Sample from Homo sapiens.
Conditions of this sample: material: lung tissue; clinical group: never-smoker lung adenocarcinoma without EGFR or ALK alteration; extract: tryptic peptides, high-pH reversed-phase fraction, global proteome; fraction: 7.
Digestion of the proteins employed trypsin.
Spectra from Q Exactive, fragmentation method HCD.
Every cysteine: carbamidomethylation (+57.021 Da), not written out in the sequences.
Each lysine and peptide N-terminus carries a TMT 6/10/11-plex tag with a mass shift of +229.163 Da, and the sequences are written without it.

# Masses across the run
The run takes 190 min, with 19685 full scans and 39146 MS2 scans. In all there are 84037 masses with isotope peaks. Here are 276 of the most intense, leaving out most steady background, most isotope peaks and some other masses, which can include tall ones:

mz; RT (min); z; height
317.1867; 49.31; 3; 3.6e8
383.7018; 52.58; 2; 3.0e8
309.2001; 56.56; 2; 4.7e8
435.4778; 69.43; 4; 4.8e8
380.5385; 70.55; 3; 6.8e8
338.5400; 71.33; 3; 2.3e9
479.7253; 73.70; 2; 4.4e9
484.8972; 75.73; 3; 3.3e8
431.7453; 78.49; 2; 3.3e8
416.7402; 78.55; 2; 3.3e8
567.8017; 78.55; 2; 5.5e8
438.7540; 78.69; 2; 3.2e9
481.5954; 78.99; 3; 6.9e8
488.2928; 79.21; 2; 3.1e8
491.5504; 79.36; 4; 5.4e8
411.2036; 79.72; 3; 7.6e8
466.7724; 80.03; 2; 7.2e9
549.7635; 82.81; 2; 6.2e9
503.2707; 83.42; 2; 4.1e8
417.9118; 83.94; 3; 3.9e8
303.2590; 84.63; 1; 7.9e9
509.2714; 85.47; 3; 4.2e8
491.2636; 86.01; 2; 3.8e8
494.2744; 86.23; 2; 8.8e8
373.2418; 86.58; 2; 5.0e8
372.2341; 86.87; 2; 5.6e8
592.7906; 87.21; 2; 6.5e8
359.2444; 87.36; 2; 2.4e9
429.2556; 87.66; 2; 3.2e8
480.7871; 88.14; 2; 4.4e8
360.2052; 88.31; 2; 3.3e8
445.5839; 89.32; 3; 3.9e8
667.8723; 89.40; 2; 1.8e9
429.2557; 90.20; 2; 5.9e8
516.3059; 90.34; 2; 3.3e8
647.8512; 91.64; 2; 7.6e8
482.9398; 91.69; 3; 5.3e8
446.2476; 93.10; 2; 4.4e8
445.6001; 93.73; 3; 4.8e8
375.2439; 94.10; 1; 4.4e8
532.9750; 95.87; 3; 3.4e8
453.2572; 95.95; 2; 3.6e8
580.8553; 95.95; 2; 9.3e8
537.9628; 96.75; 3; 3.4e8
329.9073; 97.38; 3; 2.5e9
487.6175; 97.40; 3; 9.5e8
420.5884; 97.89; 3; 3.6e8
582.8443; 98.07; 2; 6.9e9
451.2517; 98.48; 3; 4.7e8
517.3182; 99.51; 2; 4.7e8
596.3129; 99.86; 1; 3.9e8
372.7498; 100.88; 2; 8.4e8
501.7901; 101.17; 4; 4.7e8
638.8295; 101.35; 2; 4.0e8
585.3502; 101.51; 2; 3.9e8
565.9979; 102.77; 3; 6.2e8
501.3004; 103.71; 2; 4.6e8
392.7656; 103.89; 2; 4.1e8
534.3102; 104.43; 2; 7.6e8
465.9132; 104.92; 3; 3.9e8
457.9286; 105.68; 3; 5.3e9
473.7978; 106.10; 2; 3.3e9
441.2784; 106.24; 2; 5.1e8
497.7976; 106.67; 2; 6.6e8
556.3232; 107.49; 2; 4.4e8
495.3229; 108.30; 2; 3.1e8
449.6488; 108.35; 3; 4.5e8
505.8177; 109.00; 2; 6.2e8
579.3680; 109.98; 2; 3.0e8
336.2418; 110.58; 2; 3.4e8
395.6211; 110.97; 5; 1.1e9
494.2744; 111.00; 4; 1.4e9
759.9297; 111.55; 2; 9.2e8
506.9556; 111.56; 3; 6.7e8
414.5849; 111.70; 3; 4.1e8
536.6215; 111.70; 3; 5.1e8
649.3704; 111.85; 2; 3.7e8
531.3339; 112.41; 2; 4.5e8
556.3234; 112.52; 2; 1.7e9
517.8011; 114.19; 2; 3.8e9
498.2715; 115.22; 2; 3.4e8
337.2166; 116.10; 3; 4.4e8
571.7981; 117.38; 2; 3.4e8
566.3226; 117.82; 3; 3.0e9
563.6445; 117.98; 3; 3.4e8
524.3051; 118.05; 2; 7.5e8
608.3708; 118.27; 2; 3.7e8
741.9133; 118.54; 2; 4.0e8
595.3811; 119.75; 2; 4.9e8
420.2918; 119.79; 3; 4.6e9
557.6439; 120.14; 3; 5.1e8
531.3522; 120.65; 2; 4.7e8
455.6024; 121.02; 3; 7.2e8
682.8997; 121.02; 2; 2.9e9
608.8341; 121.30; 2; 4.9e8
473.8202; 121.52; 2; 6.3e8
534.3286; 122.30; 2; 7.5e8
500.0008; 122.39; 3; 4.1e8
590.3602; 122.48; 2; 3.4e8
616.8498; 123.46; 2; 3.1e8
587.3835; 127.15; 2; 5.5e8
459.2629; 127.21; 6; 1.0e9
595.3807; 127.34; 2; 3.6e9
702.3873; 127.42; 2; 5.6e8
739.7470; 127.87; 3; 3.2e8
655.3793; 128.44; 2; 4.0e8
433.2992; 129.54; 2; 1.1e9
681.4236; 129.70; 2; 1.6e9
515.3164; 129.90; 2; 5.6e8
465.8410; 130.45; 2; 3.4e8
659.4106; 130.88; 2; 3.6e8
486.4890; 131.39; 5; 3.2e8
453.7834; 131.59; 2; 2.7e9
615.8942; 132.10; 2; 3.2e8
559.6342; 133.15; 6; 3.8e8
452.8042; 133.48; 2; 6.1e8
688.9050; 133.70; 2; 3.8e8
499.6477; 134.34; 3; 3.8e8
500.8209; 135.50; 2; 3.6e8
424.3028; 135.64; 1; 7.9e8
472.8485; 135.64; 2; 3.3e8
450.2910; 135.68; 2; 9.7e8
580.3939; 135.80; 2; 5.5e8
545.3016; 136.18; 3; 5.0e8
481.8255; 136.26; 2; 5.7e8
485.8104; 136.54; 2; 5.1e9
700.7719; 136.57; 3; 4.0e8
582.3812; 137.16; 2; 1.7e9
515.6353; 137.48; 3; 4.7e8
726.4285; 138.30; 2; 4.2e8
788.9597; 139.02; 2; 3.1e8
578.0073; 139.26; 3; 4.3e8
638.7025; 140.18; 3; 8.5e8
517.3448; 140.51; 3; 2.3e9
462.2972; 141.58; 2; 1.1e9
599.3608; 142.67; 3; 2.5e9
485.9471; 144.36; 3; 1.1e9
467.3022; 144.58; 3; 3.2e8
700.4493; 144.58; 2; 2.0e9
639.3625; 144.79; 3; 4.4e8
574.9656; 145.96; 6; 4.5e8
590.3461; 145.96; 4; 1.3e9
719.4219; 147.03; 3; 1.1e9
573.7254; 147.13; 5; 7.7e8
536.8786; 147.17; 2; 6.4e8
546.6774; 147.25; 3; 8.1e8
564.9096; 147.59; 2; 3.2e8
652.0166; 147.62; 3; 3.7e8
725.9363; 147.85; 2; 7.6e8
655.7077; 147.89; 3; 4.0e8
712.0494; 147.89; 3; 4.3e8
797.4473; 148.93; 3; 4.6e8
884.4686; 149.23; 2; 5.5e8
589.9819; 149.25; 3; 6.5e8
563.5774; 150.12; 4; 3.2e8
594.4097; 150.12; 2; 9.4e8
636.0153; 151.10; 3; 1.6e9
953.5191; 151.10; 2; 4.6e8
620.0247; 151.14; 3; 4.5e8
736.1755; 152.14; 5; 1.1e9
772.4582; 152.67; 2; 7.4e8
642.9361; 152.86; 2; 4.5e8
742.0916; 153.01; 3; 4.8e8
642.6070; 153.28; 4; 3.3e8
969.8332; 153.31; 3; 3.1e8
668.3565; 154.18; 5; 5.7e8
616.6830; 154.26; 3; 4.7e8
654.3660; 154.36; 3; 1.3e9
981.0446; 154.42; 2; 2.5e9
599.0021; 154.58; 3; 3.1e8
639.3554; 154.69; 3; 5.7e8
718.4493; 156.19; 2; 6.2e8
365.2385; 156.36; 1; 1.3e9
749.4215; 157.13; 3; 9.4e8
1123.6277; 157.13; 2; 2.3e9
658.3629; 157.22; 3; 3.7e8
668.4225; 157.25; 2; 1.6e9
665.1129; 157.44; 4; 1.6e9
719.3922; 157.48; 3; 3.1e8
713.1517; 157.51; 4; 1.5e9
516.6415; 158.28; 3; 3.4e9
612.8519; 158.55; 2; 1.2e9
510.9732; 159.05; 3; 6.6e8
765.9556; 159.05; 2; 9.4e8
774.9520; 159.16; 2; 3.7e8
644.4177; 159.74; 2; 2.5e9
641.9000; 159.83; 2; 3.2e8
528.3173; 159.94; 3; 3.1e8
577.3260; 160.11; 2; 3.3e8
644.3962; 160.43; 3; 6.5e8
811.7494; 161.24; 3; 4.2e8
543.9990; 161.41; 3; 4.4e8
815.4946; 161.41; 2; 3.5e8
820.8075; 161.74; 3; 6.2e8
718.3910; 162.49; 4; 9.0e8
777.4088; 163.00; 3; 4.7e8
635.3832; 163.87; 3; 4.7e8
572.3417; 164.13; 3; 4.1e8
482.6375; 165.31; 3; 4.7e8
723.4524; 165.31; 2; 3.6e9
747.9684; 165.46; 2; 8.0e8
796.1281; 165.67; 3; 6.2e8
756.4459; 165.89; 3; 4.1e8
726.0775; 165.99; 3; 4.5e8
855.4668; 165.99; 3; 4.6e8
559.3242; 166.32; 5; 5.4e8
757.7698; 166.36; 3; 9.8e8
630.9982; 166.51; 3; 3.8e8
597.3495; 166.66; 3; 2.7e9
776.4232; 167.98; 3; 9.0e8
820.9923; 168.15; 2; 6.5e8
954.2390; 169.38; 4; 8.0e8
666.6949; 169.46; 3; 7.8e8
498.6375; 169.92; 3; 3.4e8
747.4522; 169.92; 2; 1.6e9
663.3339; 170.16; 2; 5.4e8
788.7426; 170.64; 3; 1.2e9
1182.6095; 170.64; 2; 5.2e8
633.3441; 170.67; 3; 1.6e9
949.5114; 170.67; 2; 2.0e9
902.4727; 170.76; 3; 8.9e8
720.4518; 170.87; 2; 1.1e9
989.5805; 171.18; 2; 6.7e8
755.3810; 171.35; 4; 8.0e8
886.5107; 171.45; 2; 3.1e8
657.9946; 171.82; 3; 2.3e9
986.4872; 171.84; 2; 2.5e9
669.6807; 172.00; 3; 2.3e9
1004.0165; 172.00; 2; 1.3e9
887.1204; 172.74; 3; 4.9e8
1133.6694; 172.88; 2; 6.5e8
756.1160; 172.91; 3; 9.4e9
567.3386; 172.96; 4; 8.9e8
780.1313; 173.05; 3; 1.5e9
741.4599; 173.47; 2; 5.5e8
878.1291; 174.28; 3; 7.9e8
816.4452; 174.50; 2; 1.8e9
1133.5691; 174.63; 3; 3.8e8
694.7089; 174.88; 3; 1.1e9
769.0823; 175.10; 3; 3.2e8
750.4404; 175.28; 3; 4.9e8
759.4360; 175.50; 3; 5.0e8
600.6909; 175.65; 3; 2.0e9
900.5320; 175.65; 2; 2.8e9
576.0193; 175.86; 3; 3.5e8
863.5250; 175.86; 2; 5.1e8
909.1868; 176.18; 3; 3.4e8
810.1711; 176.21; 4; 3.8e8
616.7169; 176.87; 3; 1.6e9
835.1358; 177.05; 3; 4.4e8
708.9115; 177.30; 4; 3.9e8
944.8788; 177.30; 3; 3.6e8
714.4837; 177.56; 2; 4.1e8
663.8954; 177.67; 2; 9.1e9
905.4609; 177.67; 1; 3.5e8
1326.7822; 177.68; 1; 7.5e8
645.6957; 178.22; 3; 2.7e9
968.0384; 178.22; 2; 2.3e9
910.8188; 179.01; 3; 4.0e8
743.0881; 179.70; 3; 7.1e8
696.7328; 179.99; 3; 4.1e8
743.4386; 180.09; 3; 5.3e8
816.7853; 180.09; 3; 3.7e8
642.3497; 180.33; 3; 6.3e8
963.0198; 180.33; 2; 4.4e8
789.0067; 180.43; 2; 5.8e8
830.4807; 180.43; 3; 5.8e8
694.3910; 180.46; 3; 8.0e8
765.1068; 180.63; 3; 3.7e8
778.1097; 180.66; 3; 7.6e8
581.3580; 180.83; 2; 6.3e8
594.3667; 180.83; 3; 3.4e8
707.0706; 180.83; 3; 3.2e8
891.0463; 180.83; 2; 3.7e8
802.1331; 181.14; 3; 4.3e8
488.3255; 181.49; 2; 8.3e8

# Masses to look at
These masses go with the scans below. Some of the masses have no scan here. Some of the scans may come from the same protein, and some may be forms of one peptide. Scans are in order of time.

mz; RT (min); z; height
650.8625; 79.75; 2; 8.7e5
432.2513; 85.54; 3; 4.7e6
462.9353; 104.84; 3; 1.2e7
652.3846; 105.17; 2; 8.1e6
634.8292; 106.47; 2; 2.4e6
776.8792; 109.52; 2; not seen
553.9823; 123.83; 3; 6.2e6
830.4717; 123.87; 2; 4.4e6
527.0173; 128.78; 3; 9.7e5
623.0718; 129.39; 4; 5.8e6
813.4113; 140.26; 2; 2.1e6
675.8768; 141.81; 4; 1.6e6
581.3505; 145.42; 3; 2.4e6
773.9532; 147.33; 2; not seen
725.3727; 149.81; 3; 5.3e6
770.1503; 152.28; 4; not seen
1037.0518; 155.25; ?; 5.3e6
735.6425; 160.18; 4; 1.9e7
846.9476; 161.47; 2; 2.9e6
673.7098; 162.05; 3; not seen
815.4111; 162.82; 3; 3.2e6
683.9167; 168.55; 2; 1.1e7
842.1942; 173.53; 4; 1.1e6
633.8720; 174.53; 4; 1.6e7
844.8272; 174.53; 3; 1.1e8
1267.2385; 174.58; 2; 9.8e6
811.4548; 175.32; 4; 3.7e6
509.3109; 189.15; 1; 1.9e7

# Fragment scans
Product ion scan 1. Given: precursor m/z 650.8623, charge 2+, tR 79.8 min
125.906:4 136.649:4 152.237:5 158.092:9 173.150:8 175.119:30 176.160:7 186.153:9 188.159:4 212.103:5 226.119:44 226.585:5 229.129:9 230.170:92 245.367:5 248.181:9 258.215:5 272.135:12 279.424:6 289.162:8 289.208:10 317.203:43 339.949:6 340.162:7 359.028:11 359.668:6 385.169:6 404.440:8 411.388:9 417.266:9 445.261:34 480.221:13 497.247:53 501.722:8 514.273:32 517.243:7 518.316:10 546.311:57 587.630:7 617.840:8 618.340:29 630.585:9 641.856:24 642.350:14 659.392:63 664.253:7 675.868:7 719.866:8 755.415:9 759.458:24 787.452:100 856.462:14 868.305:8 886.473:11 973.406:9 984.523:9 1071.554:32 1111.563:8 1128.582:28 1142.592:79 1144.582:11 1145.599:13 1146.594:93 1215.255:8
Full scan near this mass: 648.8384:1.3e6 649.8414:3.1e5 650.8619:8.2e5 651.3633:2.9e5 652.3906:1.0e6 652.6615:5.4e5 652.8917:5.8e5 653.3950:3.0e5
First choice: SQTLQPQNR, 0.99
Fragment annotation:
158.09,y1-NH3+
175.12,y1+
226.12,internal QP
230.17,intact tag
272.14,y2-NH3+
289.16,y2+
289.21,a1+
317.20,b1+
340.16,internal PQN
417.27,a2+
445.26,b2+
497.25,y4-NH3+
514.27,y4+
518.32,a3+
546.31,b3+
641.86,prec-H2O++
642.35,prec-NH3++
659.39,b4+
755.42,y6+
759.46,a5+
787.45,b5+
856.46,y7+
984.52,y8+

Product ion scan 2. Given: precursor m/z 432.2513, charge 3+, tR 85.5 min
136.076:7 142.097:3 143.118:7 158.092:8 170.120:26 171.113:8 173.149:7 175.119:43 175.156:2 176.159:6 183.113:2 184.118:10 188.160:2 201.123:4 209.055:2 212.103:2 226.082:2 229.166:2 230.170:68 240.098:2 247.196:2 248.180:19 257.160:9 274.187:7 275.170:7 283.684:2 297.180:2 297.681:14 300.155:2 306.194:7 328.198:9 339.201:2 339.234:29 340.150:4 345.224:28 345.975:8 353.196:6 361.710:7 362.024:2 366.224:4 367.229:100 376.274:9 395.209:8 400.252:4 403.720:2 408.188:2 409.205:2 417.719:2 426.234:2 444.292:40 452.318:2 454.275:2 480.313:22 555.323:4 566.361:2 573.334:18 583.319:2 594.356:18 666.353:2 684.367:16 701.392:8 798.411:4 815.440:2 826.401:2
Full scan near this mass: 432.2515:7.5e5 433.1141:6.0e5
First choice: HLNQEVAVR, 0.99
Fragment annotation:
143.12,internal VA-CO
158.09,y1-NH3+
171.11,internal VA
175.12,y1+
184.12,b1++
230.17,intact tag
257.16,y2-NH3+
274.19,y2+
297.68,b3++
300.16,internal EVA
328.20,y3-NH3+
339.23,a1+
345.22,y3+
353.20,b4-NH3++
361.71,b4++
367.23,b1+
417.72,b5-NH3++
426.23,b5++
444.29,y4+
452.32,a2+
480.31,b2+
555.32,y5-H2O+
566.36,a3+
573.33,y5+
594.36,b3+
684.37,y6-NH3+
701.39,y6+
798.41,y7-NH3+
815.44,y7+

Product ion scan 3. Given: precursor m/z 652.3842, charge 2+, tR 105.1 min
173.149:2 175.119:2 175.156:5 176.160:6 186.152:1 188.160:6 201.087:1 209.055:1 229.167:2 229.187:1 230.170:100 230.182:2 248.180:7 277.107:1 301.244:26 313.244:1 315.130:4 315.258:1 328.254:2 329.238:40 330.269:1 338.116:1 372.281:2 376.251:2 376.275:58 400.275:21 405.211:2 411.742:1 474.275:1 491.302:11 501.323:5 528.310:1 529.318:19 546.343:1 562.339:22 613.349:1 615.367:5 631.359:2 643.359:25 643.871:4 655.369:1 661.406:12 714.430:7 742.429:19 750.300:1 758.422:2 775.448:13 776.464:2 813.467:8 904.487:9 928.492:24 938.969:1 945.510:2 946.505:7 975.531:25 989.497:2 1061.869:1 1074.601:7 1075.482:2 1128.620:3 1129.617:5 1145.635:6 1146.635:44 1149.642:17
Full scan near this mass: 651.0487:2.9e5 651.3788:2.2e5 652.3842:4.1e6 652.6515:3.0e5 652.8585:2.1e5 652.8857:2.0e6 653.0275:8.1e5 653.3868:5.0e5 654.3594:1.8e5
First choice: VAENVADK, 0.99
Fragment annotation:
201.09,internal AE
230.17,intact tag
301.24,a1+
315.13,internal AEN
329.24,b1+
372.28,a2+
376.28,y1+
400.28,b2+
474.28,y2-NH3+
491.30,y2+
501.32,a3+
529.32,b3+
562.34,y3+
615.37,a4+
643.36,b4+
643.87,prec-NH3++
661.41,y4+
714.43,a5+
742.43,b5+
758.42,y5-NH3+
775.45,y5+
813.47,b6+
904.49,y6+
928.49,b7+
975.53,y7+

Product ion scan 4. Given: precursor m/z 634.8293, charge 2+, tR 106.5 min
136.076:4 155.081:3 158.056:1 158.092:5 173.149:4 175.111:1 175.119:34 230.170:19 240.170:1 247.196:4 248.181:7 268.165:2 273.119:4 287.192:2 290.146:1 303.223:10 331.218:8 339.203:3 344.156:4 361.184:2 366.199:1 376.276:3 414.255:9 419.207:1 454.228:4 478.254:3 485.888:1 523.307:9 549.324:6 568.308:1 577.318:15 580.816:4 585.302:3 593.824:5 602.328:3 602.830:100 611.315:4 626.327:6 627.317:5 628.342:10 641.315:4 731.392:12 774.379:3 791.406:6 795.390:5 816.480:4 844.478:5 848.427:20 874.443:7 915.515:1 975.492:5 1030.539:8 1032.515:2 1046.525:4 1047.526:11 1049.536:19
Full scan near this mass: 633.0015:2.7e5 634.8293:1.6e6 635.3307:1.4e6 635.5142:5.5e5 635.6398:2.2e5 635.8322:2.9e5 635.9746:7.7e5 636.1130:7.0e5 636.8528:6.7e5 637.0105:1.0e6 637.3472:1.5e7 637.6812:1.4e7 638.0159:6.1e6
First choice: TM(ox)YPGIADR, 0.99
Fragment annotation:
136.08,immonium Y
158.09,y1-NH3+
175.12,y1+
230.17,intact tag
268.17,internal PGI
273.12,y2-NH3+
290.15,y2+
303.22,a1+
331.22,b1+
339.20,internal PGIA
344.16,y3-NH3+
361.18,y3+
414.26,b2-CH4SO+
454.23,internal PGIAD
478.25,b2+
577.32,b3-CH4SO+
602.83,prec-CH4SO++
611.32,y6-NH3+
628.34,y6+
641.32,b3+
731.39,b5-CH4SO+
774.38,y7-NH3+
791.41,y7+
795.39,b5+
844.48,b6-CH4SO+
874.44,y8-CH4SO+
915.52,b7-CH4SO+
1030.54,b8-CH4SO+

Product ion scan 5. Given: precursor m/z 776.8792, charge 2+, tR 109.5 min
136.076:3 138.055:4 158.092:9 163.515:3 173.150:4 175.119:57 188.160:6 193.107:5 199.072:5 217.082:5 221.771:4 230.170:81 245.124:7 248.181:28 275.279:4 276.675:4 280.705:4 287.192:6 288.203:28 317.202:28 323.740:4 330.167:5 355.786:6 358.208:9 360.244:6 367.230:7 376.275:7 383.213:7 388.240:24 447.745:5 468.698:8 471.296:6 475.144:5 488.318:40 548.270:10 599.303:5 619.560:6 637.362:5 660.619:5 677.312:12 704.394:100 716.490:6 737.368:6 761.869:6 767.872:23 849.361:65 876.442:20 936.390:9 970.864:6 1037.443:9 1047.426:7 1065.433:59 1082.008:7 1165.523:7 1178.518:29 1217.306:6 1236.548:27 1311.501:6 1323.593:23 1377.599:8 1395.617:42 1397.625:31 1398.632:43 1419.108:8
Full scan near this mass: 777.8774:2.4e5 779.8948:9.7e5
First choice: SACEGDSELLSR, 0.99
Fragment annotation:
158.09,y1-NH3+
175.12,y1+
199.07,internal SE-H2O
217.08,internal SE
230.17,intact tag
245.12,y2-NH3+
317.20,b1+
330.17,internal SEL
358.21,y3-NH3+
360.24,a2+
388.24,b2+
471.30,y4-NH3+
488.32,y4+
548.27,b3+
677.31,b4+
704.39,y6+
767.87,prec-H2O++
849.36,b6+
876.44,y8+
936.39,b7+
1037.44,a8+
1047.43,b8-H2O+
1065.43,b8+
1165.52,y10+
1178.52,b9+
1236.55,y11+

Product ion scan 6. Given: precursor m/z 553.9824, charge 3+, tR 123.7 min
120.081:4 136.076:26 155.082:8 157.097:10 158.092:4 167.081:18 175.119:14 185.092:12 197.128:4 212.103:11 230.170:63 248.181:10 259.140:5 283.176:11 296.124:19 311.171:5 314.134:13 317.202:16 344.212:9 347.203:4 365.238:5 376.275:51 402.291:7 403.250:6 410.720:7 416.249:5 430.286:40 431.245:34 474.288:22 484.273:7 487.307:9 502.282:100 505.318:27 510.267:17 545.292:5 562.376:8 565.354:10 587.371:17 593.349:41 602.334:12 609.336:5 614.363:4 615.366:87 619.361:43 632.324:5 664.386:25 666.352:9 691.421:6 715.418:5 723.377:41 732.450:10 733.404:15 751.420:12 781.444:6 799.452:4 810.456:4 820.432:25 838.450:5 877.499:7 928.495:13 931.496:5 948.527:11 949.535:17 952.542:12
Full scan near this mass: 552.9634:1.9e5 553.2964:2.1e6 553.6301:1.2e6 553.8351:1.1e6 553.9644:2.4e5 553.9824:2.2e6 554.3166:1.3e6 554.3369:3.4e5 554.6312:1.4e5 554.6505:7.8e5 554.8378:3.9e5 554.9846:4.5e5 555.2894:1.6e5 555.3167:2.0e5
First choice: NSAIPSELNEK, 0.99
Fragment annotation:
157.10,internal PS-CO
167.08,internal PS-H2O
185.09,internal PS
230.17,intact tag
296.12,internal PSE-H2O
314.13,internal PSE
344.21,b1+
376.28,y1+
403.25,a2+
431.25,b2+
474.29,a3+
484.27,b3-H2O+
487.31,y2-H2O+
502.28,b3+
505.32,y2+
587.37,a4+
602.33,y3-NH3+
615.37,b4+
619.36,y3+
715.42,y4-NH3+
732.45,y4+
781.44,b6-H2O+
799.45,b6+
928.50,b7+
931.50,y6-NH3+
948.53,y6+

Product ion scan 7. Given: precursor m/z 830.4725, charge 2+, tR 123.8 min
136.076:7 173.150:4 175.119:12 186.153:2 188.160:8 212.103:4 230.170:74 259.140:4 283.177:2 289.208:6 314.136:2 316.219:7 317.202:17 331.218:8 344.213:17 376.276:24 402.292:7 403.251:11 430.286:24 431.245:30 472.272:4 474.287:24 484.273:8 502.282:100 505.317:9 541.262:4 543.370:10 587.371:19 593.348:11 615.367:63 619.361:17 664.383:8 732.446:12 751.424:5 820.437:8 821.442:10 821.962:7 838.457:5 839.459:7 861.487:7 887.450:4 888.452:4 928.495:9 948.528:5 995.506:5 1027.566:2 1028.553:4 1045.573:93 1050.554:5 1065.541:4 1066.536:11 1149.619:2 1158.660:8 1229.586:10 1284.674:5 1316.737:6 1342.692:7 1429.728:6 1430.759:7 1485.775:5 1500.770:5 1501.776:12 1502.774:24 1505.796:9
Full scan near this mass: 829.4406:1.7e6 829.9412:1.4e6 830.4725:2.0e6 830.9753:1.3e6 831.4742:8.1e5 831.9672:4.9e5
The same neutral mass as scan 6, at another charge and at about the same time. Shared peaks include scan 6's b3+, b4+, b7+, y1+, y2+, y3+, y4+ and y6+.
First choice: NSAIPSELNEK, 0.99
Fragment annotation:
230.17,intact tag
314.14,internal PSE
316.22,a1+
344.21,b1+
376.28,y1+
403.25,a2+
431.25,b2+
474.29,a3+
484.27,b3-H2O+
502.28,b3+
505.32,y2+
541.26,internal PSELN
587.37,a4+
615.37,b4+
619.36,y3+
732.45,y4+
821.96,prec-NH3++
861.49,y5+
928.50,b7+
948.53,y6+
1027.57,y7-H2O+
1028.55,y7-NH3+
1045.57,y7+
1158.66,y8+
1284.67,b10+
1316.74,y10+

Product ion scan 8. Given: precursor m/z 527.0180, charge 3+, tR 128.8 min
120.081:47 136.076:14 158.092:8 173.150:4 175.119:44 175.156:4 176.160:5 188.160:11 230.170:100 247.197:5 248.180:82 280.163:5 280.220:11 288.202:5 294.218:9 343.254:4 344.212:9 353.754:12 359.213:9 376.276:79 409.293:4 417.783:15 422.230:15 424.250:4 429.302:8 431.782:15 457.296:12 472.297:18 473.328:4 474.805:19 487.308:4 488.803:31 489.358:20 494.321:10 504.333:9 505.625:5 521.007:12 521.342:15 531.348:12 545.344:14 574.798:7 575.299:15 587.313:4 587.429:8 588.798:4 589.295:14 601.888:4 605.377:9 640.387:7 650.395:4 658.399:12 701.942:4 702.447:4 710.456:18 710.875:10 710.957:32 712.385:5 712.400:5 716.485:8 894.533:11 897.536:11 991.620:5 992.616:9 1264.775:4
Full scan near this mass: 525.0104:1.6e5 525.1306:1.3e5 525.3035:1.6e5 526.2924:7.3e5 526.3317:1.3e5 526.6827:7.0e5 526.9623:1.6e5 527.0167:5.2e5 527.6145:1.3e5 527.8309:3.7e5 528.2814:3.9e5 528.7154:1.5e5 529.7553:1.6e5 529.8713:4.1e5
First choice: KFQNLIK via the M+1 peak, 0.95
Fragment annotation:
120.08,immonium F
230.17,intact tag
294.22,b1++
376.28,y1+
431.78,b3++
488.80,b4++
489.36,y2+
521.01,prec-NH3+++
521.34,prec-NH3+++ M+1
545.34,b5++
587.43,b1+
601.89,b6++
716.49,y4+
991.62,y6+
992.62,y6+ M+1

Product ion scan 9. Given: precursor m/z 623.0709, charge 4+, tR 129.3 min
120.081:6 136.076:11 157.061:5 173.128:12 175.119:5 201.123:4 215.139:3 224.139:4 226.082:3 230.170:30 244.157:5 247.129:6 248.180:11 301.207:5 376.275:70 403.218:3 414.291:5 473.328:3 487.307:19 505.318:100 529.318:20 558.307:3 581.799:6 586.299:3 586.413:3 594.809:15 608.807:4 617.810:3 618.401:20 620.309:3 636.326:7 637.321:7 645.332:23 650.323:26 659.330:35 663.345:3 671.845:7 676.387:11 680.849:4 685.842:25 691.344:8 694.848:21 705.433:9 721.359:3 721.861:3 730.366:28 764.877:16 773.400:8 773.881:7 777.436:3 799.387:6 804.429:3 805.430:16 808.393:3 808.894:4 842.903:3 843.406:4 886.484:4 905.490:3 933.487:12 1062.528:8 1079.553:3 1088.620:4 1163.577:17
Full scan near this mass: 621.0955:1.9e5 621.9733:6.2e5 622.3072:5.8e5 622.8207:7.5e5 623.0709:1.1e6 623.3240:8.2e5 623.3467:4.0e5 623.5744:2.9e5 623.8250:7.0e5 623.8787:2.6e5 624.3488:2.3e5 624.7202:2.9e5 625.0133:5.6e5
First choice: ALDFEQEM(ox)ATAASSSSLEK, 0.90
Fragment annotation:
120.08,immonium F
173.13,internal SL-CO
201.12,internal SL
230.17,intact tag
244.16,y2-H2O++
301.21,b1+
376.28,y1+
414.29,b2+
487.31,y2-H2O+
505.32,y2+
529.32,b3+
618.40,y3+
676.39,b4+
705.43,y4+
777.44,a5+
805.43,b5+
905.49,a6+
933.49,b6+
1062.53,b7+

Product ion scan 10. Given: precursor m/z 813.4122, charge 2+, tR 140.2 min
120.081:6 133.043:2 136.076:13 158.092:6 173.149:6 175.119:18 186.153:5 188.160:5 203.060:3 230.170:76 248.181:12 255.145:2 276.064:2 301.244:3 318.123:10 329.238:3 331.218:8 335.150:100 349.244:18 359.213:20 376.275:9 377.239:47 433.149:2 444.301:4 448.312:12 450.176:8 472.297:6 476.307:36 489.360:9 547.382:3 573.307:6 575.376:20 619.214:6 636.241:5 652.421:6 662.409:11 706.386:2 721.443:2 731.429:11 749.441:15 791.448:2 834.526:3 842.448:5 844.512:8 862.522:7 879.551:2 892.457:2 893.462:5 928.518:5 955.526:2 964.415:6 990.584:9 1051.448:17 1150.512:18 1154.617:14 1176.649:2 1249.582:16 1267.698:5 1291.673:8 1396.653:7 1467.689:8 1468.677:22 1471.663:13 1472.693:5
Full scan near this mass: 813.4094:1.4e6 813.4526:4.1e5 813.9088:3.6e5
First choice: FVVSSLQGEDCR, 0.99
Fragment annotation:
120.08,immonium F
133.04,immonium C(cam)
158.09,y1-NH3+
175.12,y1+
230.17,intact tag
276.06,internal DC
318.12,y2-NH3+
335.15,y2+
349.24,a1+
377.24,b1+
433.15,y3-NH3+
448.31,a2+
450.18,y3+
476.31,b2+
547.38,a3+
575.38,b3+
619.21,y5-NH3+
636.24,y5+
662.41,b4+
721.44,a5+
731.43,b5-H2O+
749.44,b5+
834.53,a6+
844.51,b6-H2O+
862.52,b6+
964.42,y8+
990.58,b7+
1051.45,y9+
1150.51,y10+
1176.65,b9+
1249.58,y11+
1291.67,b10+
Probably mixed in: ELPESGIQLGTPR (2+), giving b2+ 472.30, b6+ 842.45, y9+ 928.52, b7+ 955.53, y11+ 1154.62, y12+ 1267.70

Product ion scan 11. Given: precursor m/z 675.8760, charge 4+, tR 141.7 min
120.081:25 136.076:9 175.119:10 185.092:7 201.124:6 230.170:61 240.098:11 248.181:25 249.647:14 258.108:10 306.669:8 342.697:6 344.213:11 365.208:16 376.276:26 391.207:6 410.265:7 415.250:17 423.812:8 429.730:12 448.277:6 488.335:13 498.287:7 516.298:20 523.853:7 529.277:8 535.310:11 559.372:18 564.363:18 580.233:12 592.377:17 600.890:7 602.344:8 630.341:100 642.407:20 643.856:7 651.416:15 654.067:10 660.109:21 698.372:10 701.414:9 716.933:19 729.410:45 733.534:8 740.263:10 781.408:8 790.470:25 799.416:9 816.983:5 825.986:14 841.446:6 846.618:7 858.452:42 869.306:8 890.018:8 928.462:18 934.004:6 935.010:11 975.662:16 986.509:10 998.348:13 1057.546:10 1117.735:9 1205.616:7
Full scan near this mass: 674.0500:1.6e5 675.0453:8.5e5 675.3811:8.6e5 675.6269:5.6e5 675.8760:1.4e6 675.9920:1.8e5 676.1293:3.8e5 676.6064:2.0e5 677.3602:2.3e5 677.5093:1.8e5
First choice: NATNVEQAFM(ox)TMAAEIKK, 0.50; alternatively NATNVEQAFMTM(ox)AAEIKK, 0.35
Positional isomers that this scan does not fully resolve.
Fragment annotation (top candidate):
120.08,immonium F
230.17,intact tag
240.10,internal EQ-H2O
258.11,internal EQ
344.21,b1+
376.28,y1+
415.25,b2+
423.81,y3++
488.34,y4++
498.29,b3-H2O+
516.30,b3+
523.85,y5++
559.37,y6++
602.34,a4+
630.34,b4+
701.41,a5+
729.41,b5+
733.53,y2+
846.62,y3+
858.45,b6+
975.66,y4+
986.51,b7+
1057.55,b8+
1117.74,y6+

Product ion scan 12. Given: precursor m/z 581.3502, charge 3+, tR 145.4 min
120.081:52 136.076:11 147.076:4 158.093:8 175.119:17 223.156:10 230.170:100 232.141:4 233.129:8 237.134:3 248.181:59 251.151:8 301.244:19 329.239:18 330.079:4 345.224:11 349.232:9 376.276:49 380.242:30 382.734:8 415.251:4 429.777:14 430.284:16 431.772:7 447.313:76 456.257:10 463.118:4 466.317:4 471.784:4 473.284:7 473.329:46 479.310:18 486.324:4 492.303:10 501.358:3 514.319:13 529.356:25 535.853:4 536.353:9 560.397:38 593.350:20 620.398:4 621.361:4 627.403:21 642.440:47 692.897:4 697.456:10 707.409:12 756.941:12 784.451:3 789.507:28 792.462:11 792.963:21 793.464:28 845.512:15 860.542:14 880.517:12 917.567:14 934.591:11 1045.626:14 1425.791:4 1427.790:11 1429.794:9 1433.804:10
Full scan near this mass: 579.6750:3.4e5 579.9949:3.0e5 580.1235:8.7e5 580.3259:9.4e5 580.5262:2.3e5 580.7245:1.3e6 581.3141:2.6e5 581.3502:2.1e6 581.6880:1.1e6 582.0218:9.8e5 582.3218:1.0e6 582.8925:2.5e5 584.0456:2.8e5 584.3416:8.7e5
First choice: VYTIRPYFPK, 0.99
Fragment annotation:
120.08,immonium F
136.08,immonium Y
230.17,intact tag
301.24,a1+
329.24,b1+
376.28,y1+
431.77,b5++
471.78,b6-NH3++
473.33,y2+
492.30,b2+
593.35,b3+
620.40,y3+
707.41,y9++
845.51,b5-NH3+
880.52,y5+

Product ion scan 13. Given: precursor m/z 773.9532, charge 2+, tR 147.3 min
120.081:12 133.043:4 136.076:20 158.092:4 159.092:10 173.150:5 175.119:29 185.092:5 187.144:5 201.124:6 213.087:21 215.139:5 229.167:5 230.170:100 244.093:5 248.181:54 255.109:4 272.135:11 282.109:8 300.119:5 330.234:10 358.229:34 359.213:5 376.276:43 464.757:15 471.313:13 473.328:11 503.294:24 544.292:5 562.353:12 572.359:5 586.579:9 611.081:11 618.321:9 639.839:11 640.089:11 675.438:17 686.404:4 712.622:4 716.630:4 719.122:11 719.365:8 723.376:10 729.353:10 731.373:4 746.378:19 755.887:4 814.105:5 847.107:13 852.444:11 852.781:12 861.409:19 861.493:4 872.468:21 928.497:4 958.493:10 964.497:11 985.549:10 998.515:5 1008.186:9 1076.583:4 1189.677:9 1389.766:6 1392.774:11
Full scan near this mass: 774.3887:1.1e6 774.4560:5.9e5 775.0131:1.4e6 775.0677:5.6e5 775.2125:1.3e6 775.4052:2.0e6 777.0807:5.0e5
First choice: QITNADLWK, 0.99
Fragment annotation:
159.09,immonium W
230.17,intact tag
330.23,a1+
358.23,b1+
376.28,y1+
471.31,b2+
562.35,y2+
572.36,b3+
675.44,y3+
686.40,b4+
872.47,b6+
985.55,b7+
1076.58,y7+
1189.68,y8+

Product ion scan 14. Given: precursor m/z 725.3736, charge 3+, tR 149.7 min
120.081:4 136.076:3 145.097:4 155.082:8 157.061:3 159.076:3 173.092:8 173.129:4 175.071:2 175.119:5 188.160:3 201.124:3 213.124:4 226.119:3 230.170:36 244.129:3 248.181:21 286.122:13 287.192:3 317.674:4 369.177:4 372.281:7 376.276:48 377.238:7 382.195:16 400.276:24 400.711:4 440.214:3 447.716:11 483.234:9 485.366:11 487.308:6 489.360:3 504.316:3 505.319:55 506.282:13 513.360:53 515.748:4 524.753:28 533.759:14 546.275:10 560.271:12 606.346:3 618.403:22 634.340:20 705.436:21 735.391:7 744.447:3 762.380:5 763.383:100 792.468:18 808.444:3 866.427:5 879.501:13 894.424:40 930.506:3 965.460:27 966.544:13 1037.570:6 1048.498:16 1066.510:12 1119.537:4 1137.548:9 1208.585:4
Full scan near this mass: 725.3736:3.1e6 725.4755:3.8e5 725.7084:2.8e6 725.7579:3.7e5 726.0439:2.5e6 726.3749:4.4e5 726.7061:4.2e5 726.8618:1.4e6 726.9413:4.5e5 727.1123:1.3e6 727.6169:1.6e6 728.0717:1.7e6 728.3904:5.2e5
Relative to scan 9, the neutral mass is about 315.16 Da lighter. Recurring here: that scan's y1+, y2+, y3+ and y4+.
First choice: FEQEMATAASSSSLEK, 0.99
Fragment annotation:
120.08,immonium F
145.10,internal AT-CO
155.08,internal AT-H2O
157.06,internal SS-H2O
159.08,internal AS
173.09,internal AT
173.13,internal SL-CO
175.07,internal SS
201.12,internal SL
226.12,internal ATA-H2O
230.17,intact tag
244.13,internal ATA
376.28,y1+
377.24,b1+
487.31,y2-H2O+
505.32,y2+
506.28,b2+
606.35,a3+
618.40,y3+
634.34,b3+
705.44,y4+
735.39,a4+
762.38,y13-NH3++
763.38,b4+
792.47,y5+
866.43,a5+
879.50,y6+
894.42,b5+
965.46,b6+
1037.57,y8+
1048.50,b7-H2O+
1066.51,b7+
1119.54,b8-H2O+
1137.55,b8+
1208.59,b9+

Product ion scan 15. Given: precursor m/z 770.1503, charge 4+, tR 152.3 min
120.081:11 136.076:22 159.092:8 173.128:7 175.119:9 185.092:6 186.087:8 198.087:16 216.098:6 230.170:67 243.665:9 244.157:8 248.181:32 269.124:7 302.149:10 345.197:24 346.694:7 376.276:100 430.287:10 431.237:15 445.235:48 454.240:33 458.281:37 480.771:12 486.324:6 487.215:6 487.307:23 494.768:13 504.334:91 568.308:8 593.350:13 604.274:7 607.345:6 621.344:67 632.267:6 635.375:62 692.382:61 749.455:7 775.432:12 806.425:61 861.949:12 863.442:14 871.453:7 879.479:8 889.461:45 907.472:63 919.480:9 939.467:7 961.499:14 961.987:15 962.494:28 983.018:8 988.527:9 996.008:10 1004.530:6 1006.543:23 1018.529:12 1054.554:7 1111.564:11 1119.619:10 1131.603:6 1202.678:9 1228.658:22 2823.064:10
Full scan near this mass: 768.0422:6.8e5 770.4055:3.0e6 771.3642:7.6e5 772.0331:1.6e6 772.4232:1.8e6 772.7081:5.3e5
First choice: DLYANTVLSGGTTM(ox)YPGIADRMQK via the M+1 peak, 0.50; alternatively DLYANTVLSGGTTMYP(ox)GIADR(cit)MQK, 0.15; alternatively DLYANTVLSGGTTM(ox)YPGIADR(cit)MQK, 0.10; alternatively DLYANTVLSGGTTM(ox)YPGIDAR(cit)MQK, 0.05
Fragment annotation (top candidate):
136.08,immonium Y
186.09,internal AN
198.09,internal NT-H2O
216.10,internal NT
230.17,intact tag
244.16,y2-NH3++
345.20,b1+
376.28,y1+
430.29,a2+
458.28,b2+
486.32,y2-H2O+
487.31,y2-NH3+
504.33,y2+
593.35,a3+
621.34,b3+
635.38,y3+
692.38,b4+
806.43,b5+
879.48,a6+
889.46,b6-H2O+
907.47,b6+
988.53,b7-H2O+
1006.54,b7+
1119.62,b8+

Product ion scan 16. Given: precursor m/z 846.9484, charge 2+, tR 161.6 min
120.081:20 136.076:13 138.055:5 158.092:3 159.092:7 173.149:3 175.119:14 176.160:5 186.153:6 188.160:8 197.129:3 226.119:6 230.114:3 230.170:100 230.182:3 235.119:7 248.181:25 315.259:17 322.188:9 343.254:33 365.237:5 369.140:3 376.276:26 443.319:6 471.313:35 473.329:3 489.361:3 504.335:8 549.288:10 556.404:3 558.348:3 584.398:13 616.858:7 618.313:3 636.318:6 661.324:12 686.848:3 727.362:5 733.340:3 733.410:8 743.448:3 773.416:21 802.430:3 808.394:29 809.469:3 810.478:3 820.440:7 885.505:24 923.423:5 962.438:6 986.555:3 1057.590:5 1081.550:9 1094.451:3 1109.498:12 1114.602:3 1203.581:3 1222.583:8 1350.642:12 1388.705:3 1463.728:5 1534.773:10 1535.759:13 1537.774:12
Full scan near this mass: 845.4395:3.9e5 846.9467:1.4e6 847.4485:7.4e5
First choice: LQIWDTAGQERF, 0.40; alternatively LQLWDTAGQERF, 0.40; alternatively IQLWDTAGQERF, 0.15
Mass alone cannot separate the I and L versions.
Fragment annotation (top candidate):
120.08,immonium F
159.09,immonium W
230.11,internal TAG
230.17,intact tag
315.26,a1+
322.19,y2+
343.25,b1+
443.32,a2+
471.31,b2+
556.40,a3+
584.40,b3+
636.32,y5+
808.39,y7+
885.51,b5+
923.42,y8+
986.56,b6+
1057.59,b7+
1109.50,y9+
1114.60,b8+
1222.58,y10+
1350.64,y11+

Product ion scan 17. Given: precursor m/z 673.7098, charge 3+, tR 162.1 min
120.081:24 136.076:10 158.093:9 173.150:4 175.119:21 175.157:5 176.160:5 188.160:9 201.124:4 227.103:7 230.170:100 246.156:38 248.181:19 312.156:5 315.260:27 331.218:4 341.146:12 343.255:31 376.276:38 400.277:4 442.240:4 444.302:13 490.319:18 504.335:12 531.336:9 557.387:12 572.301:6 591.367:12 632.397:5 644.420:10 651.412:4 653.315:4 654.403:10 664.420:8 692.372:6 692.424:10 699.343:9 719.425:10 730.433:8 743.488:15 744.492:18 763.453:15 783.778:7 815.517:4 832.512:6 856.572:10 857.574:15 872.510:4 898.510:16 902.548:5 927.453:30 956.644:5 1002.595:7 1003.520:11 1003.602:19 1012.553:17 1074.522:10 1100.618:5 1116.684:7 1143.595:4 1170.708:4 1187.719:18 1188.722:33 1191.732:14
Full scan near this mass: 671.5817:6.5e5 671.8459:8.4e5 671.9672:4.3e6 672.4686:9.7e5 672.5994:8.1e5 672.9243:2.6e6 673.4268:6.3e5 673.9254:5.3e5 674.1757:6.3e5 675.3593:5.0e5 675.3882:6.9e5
First choice: TLIDPENMLATTNK, 0.99
Fragment annotation:
230.17,intact tag
331.22,b1+
341.15,internal PEN
376.28,y1+
444.30,b2+
490.32,y2+
557.39,b3+
591.37,y3+
654.40,b4-H2O+
763.45,y5+
898.51,b6+
1012.55,b7+
1143.60,b8+

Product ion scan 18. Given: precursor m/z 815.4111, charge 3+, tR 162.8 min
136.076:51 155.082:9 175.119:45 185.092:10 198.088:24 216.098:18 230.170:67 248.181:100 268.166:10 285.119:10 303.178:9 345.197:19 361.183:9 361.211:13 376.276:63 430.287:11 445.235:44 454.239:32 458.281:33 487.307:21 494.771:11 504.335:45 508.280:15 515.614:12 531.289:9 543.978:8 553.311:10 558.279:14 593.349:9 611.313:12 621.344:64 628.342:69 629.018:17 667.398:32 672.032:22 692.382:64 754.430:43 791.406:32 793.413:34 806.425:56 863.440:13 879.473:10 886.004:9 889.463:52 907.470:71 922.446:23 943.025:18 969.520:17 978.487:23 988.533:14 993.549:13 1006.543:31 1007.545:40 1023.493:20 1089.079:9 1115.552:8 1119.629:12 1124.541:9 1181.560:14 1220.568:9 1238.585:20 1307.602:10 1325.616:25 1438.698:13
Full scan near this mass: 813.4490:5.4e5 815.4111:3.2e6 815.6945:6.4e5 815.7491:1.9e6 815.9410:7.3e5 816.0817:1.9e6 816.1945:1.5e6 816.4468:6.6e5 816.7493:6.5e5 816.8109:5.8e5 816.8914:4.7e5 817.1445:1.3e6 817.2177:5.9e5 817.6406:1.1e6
Compared with scan 4, this peptide measures about 1175.57 Da heavier. Recurring here: that scan's y1+, y3+, y6+ and y7+.
First choice: DLYANTVLSGGTTMYPGIADR, 0.90
Fragment annotation:
136.08,immonium Y
155.08,internal PG
175.12,y1+
198.09,internal NT-H2O
216.10,internal NT
230.17,intact tag
268.17,internal PGI
345.20,b1+
361.18,y3+
430.29,a2+
458.28,b2+
531.29,y5+
593.35,a3+
611.31,y6-NH3+
621.34,b3+
628.34,y6+
692.38,b4+
791.41,y7+
806.43,b5+
879.47,a6+
889.46,b6-H2O+
907.47,b6+
922.45,y8+
988.53,b7-H2O+
1006.54,b7+
1023.49,y9+
1119.63,b8+
1124.54,y10+
1181.56,y11+
1220.57,y12-H2O+
1238.59,y12+
1307.60,y13-H2O+
1325.62,y13+
1438.70,y14+

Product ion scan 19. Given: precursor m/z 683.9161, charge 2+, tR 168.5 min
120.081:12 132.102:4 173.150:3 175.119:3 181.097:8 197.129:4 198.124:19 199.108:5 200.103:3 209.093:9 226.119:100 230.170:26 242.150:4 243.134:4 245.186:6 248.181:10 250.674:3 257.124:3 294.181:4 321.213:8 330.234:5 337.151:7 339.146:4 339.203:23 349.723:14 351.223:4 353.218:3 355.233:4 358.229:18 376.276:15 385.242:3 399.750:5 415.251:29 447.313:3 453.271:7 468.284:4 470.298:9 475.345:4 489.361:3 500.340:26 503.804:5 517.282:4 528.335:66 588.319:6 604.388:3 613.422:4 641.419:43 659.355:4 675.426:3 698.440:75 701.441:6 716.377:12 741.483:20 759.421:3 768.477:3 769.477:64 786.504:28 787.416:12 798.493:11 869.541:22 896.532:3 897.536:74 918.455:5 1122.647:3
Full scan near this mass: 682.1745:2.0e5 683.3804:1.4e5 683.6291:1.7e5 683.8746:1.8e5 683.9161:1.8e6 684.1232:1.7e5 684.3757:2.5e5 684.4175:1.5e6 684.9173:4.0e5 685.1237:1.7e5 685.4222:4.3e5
First choice: QGILGAQPQLI, 0.99
Fragment annotation:
132.10,y1+
198.12,internal QP-CO
200.10,internal AQ
226.12,internal QP
230.17,intact tag
242.15,internal QL
245.19,y2+
257.12,internal GAQ
330.23,a1+
339.20,internal PQL
355.23,y3-H2O+
358.23,b1+
415.25,b2+
453.27,y4-NH3+
470.30,y4+
500.34,a3+
528.34,b3+
613.42,a4+
641.42,b4+
698.44,b5+
741.48,a6+
769.48,b6+
869.54,a7+
897.54,b7+
1122.65,b9+

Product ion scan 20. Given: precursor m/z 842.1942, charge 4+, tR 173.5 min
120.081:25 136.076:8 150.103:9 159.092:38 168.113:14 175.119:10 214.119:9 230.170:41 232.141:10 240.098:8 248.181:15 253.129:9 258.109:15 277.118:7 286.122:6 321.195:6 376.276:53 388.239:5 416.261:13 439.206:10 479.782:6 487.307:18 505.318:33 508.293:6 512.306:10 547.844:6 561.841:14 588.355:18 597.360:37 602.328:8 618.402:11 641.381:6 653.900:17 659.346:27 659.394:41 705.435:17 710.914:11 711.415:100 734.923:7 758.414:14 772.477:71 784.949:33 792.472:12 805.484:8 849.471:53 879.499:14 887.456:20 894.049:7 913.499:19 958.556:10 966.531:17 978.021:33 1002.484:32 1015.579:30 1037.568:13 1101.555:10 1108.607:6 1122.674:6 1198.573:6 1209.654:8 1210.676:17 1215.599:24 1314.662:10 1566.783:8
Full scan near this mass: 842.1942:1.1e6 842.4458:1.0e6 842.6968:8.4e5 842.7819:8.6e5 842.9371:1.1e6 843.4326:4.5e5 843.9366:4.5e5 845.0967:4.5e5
Compared with scan 14, the neutral mass is about 1191.65 Da heavier. Shared peaks include scan 14's y1+, y2+, y3+, y4+, y5+, y6+ and y8+.
First choice: KLCYVALDFEQEMATAASSSSLEK, 0.99
Fragment annotation:
120.08,immonium F
136.08,immonium Y
230.17,intact tag
240.10,internal EQ-H2O
258.11,internal EQ
277.12,internal FE
376.28,y1+
487.31,y2-H2O+
505.32,y2+
512.31,b4++
561.84,b5++
588.36,b6-H2O++
597.36,b6++
618.40,y3+
653.90,b7++
705.44,y4+
711.42,b8++
784.95,b9++
792.47,y5+
849.47,b10++
879.50,y6+
913.50,b11++
966.53,y7+
978.02,b12++
1037.57,y8+
1108.61,y9+
1122.67,b5+
1209.65,y10+

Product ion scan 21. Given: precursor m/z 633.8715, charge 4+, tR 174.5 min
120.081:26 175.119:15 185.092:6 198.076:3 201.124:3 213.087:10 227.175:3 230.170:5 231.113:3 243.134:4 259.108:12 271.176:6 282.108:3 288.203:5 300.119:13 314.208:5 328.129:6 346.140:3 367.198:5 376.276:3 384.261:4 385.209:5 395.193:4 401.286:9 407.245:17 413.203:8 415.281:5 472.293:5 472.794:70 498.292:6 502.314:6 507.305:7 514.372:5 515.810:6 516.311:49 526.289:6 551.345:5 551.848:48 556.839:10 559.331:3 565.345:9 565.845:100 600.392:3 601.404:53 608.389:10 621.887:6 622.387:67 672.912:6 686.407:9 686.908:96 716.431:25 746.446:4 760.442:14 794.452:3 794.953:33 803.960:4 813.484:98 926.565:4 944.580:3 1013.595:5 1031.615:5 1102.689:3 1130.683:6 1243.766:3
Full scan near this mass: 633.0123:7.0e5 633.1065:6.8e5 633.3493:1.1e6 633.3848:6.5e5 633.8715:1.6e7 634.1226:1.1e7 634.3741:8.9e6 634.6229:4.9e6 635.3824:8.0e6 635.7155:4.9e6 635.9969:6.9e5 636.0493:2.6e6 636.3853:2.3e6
First choice: EKLDSVIEFSIPDSLLIR, 0.99
Fragment annotation:
120.08,immonium F
175.12,y1+
185.09,internal PD-CO
201.12,internal SI
213.09,internal PD
227.18,internal LL
230.17,intact tag
243.13,internal IE
271.18,y2-NH3+
282.11,internal PDS-H2O
288.20,y2+
300.12,internal PDS
314.21,internal SLL
384.26,y3-NH3+
401.29,y3+
407.25,y7++
413.20,internal SIPD
415.28,b3++
472.79,b4++
507.31,y9++
514.37,y4+
516.31,b5++
526.29,internal PDSLL
556.84,b6-H2O++
565.85,b6++
601.40,y5+
622.39,b7++
686.91,b8++
716.43,y6+
760.44,b9++
794.95,y14++
803.96,b10++
813.48,y7+
926.57,y8+
944.58,b4+
1013.60,y9+
1031.62,b5+
1102.69,a6+
1130.68,b6+
1243.77,b7+

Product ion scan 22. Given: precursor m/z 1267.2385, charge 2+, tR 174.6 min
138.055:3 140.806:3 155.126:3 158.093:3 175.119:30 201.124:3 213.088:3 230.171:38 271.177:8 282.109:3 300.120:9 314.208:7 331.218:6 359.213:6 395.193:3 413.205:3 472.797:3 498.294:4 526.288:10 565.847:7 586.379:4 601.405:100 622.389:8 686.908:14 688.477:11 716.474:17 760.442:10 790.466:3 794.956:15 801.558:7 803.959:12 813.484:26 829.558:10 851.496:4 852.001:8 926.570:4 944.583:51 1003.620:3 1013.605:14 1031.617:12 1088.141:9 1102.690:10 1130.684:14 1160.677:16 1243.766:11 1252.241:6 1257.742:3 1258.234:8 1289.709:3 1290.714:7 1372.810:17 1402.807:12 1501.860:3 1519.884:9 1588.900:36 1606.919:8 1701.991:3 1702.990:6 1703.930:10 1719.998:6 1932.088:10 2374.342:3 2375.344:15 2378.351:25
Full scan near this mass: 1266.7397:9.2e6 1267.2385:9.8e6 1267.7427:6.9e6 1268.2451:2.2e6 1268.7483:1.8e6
First choice: EKLDSVIEFSIPDSLLIR via the M+1 peak, 0.99
Fragment annotation:
158.09,y1-NH3+
175.12,y1+
201.12,internal SI
213.09,internal PD
230.17,intact tag
271.18,y2-NH3+
282.11,internal PDS-H2O
300.12,internal PDS
314.21,internal SLL
331.22,a1+
359.21,b1+
413.21,internal SIPD
498.29,y9-H2O++
526.29,internal PDSLL
586.38,internal KLD
601.41,y5+
688.48,a2+
716.47,b2+
760.44,b9++
794.96,y14++
801.56,a3+
803.96,b10++
813.48,y7+
829.56,b3+
851.50,b11-H2O++
852.00,b11-NH3++
926.57,y8+
944.58,b4+
1003.62,a5+
1013.61,y9+
1031.62,b5+
1102.69,a6+
1130.68,b6+
1160.68,y10+
1243.77,b7+
1257.74,prec-H2O++
1258.23,prec-NH3++
1289.71,y11+
1290.71,y11+ M+1
1372.81,b8+
1402.81,y12+
1501.86,y13+
1519.88,b9+
1588.90,y14+
1606.92,b10+
1701.99,b11-H2O+
1702.99,b11-NH3+
1703.93,y15+
1720.00,b11+
1932.09,b13+

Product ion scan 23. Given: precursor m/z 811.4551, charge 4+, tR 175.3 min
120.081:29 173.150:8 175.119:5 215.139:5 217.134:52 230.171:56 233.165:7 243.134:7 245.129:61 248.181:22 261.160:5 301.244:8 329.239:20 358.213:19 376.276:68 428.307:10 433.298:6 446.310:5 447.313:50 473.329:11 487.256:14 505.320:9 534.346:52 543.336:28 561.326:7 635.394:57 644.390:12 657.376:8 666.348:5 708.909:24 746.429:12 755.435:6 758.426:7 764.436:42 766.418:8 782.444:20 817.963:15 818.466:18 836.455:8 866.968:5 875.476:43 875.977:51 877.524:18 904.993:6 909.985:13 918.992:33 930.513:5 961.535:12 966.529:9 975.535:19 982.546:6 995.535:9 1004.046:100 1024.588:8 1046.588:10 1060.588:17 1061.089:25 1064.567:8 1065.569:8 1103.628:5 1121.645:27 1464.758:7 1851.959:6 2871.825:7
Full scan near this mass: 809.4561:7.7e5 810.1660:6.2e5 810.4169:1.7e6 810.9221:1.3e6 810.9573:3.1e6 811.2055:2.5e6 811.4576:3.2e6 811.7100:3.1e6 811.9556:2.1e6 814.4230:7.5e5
First choice: VVDNTTAKEFADSLGIPFLETSAK via the M+2 peak, 0.99
Fragment annotation:
120.08,immonium F
215.14,internal LE-CO
217.13,internal PF-CO
230.17,intact tag
233.17,internal FL-CO
243.13,internal LE
245.13,internal PF
261.16,internal FL
301.24,a1+
329.24,b1+
358.21,internal IPF
376.28,y1+
428.31,b2+
447.31,y2+
487.26,internal PFLE
534.35,y3+
543.34,b3+
561.33,y8++
635.39,y4+
644.39,b8++
657.38,b4+
708.91,b9++
758.43,b5+
764.44,y5+
782.44,b10++
817.96,b11++
818.47,b11++ M+1
866.97,b12-NH3++
875.48,b12++
875.98,b12++ M+1
877.52,y6+
909.99,b13-H2O++
918.99,b13++
930.51,b7+
966.53,b14-H2O++
975.54,b14++
995.54,b15-NH3++
1004.05,b15++
1024.59,y7+
1060.59,b16++
1061.09,b16++ M+1
1103.63,y8-H2O+
1121.65,y8+

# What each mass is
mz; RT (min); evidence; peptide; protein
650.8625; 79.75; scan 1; SQTLQPQNR; PPP4R3B (or a close relative)
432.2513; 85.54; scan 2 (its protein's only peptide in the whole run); HLNQEVAVR; COX18 (rests on one peptide)
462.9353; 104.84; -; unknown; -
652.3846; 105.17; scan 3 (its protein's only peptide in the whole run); VAENVADK; GOLM2 (rests on one peptide)
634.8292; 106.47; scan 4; TM(ox)YPGIADR; ACTG1 (or a close relative)
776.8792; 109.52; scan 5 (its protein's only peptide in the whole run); SACEGDSELLSR; KRIT1 (rests on one peptide)
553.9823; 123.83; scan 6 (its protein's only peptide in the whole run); NSAIPSELNEK; OPTN (rests on one peptide)
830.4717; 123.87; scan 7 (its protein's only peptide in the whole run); NSAIPSELNEK; OPTN (rests on one peptide)
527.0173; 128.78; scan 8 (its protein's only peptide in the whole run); KFQNLIK via the M+1 peak; ARHGEF18 (rests on one peptide)
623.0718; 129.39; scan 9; ALDFEQEM(ox)ATAASSSSLEK; ACTG1 (or a close relative)
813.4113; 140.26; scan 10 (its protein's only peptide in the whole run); FVVSSLQGEDCR; COMMD5 (rests on one peptide)
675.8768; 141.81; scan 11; NATNVEQAFM(ox)TMAAEIKK (site uncertain); RAB1B (or a close relative)
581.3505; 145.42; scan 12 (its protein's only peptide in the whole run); VYTIRPYFPK; OGA (rests on one peptide)
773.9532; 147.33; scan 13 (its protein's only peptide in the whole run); QITNADLWK; TDRD7 (rests on one peptide)
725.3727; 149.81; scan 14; FEQEMATAASSSSLEK; ACTG1 (or a close relative)
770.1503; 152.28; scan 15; DLYANTVLSGGTTM(ox)YPGIADRMQK via the M+1 peak (uncertain); ACTG1 (or a close relative), if the peptide is right
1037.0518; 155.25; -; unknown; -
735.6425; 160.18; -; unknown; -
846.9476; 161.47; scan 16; LQIWDTAGQERF (I or L uncertain); RAB1B (or a close relative)
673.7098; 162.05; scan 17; TLIDPENMLATTNK; PPP4R3B
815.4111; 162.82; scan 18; DLYANTVLSGGTTMYPGIADR; ACTG1 (or a close relative)
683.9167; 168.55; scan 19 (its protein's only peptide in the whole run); QGILGAQPQLI; CCAR2 (rests on one peptide)
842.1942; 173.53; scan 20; KLCYVALDFEQEMATAASSSSLEK; ACTG1 (or a close relative)
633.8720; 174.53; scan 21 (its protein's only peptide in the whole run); EKLDSVIEFSIPDSLLIR; AK2 (rests on one peptide)
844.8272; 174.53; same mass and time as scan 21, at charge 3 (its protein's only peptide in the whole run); EKLDSVIEFSIPDSLLIR; AK2 (rests on one peptide)
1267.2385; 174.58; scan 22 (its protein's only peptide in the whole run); EKLDSVIEFSIPDSLLIR via the M+1 peak; AK2 (rests on one peptide)
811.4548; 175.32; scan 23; VVDNTTAKEFADSLGIPFLETSAK via the M+2 peak; RAB1B (or a close relative)
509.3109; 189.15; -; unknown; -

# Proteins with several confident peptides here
- Scans 1 and 17: 2 peptides of Serine/threonine-protein phosphatase 4 regulatory subunit 3B (PPP4R3B, Q5MIZ7). These scans cover residues 344-352 and 443-456 of its 849 residues. 1 of the peptides could also come from a close relative.
- Scans 4, 9, 14, 18 and 20: 5 peptides of Actin, cytoplasmic 2 (ACTG1, P63261). These scans cover residues 215-238 and 292-312 of its 375 residues. Each could also come from a close relative. Scan 15 may belong here too.
- Scans 11, 16 and 23: 3 peptides of Ras-related protein Rab-1B (RAB1B, Q9H0U4). These scans cover residues 59-70 and 130-171 of its 201 residues. Each could also come from a close relative.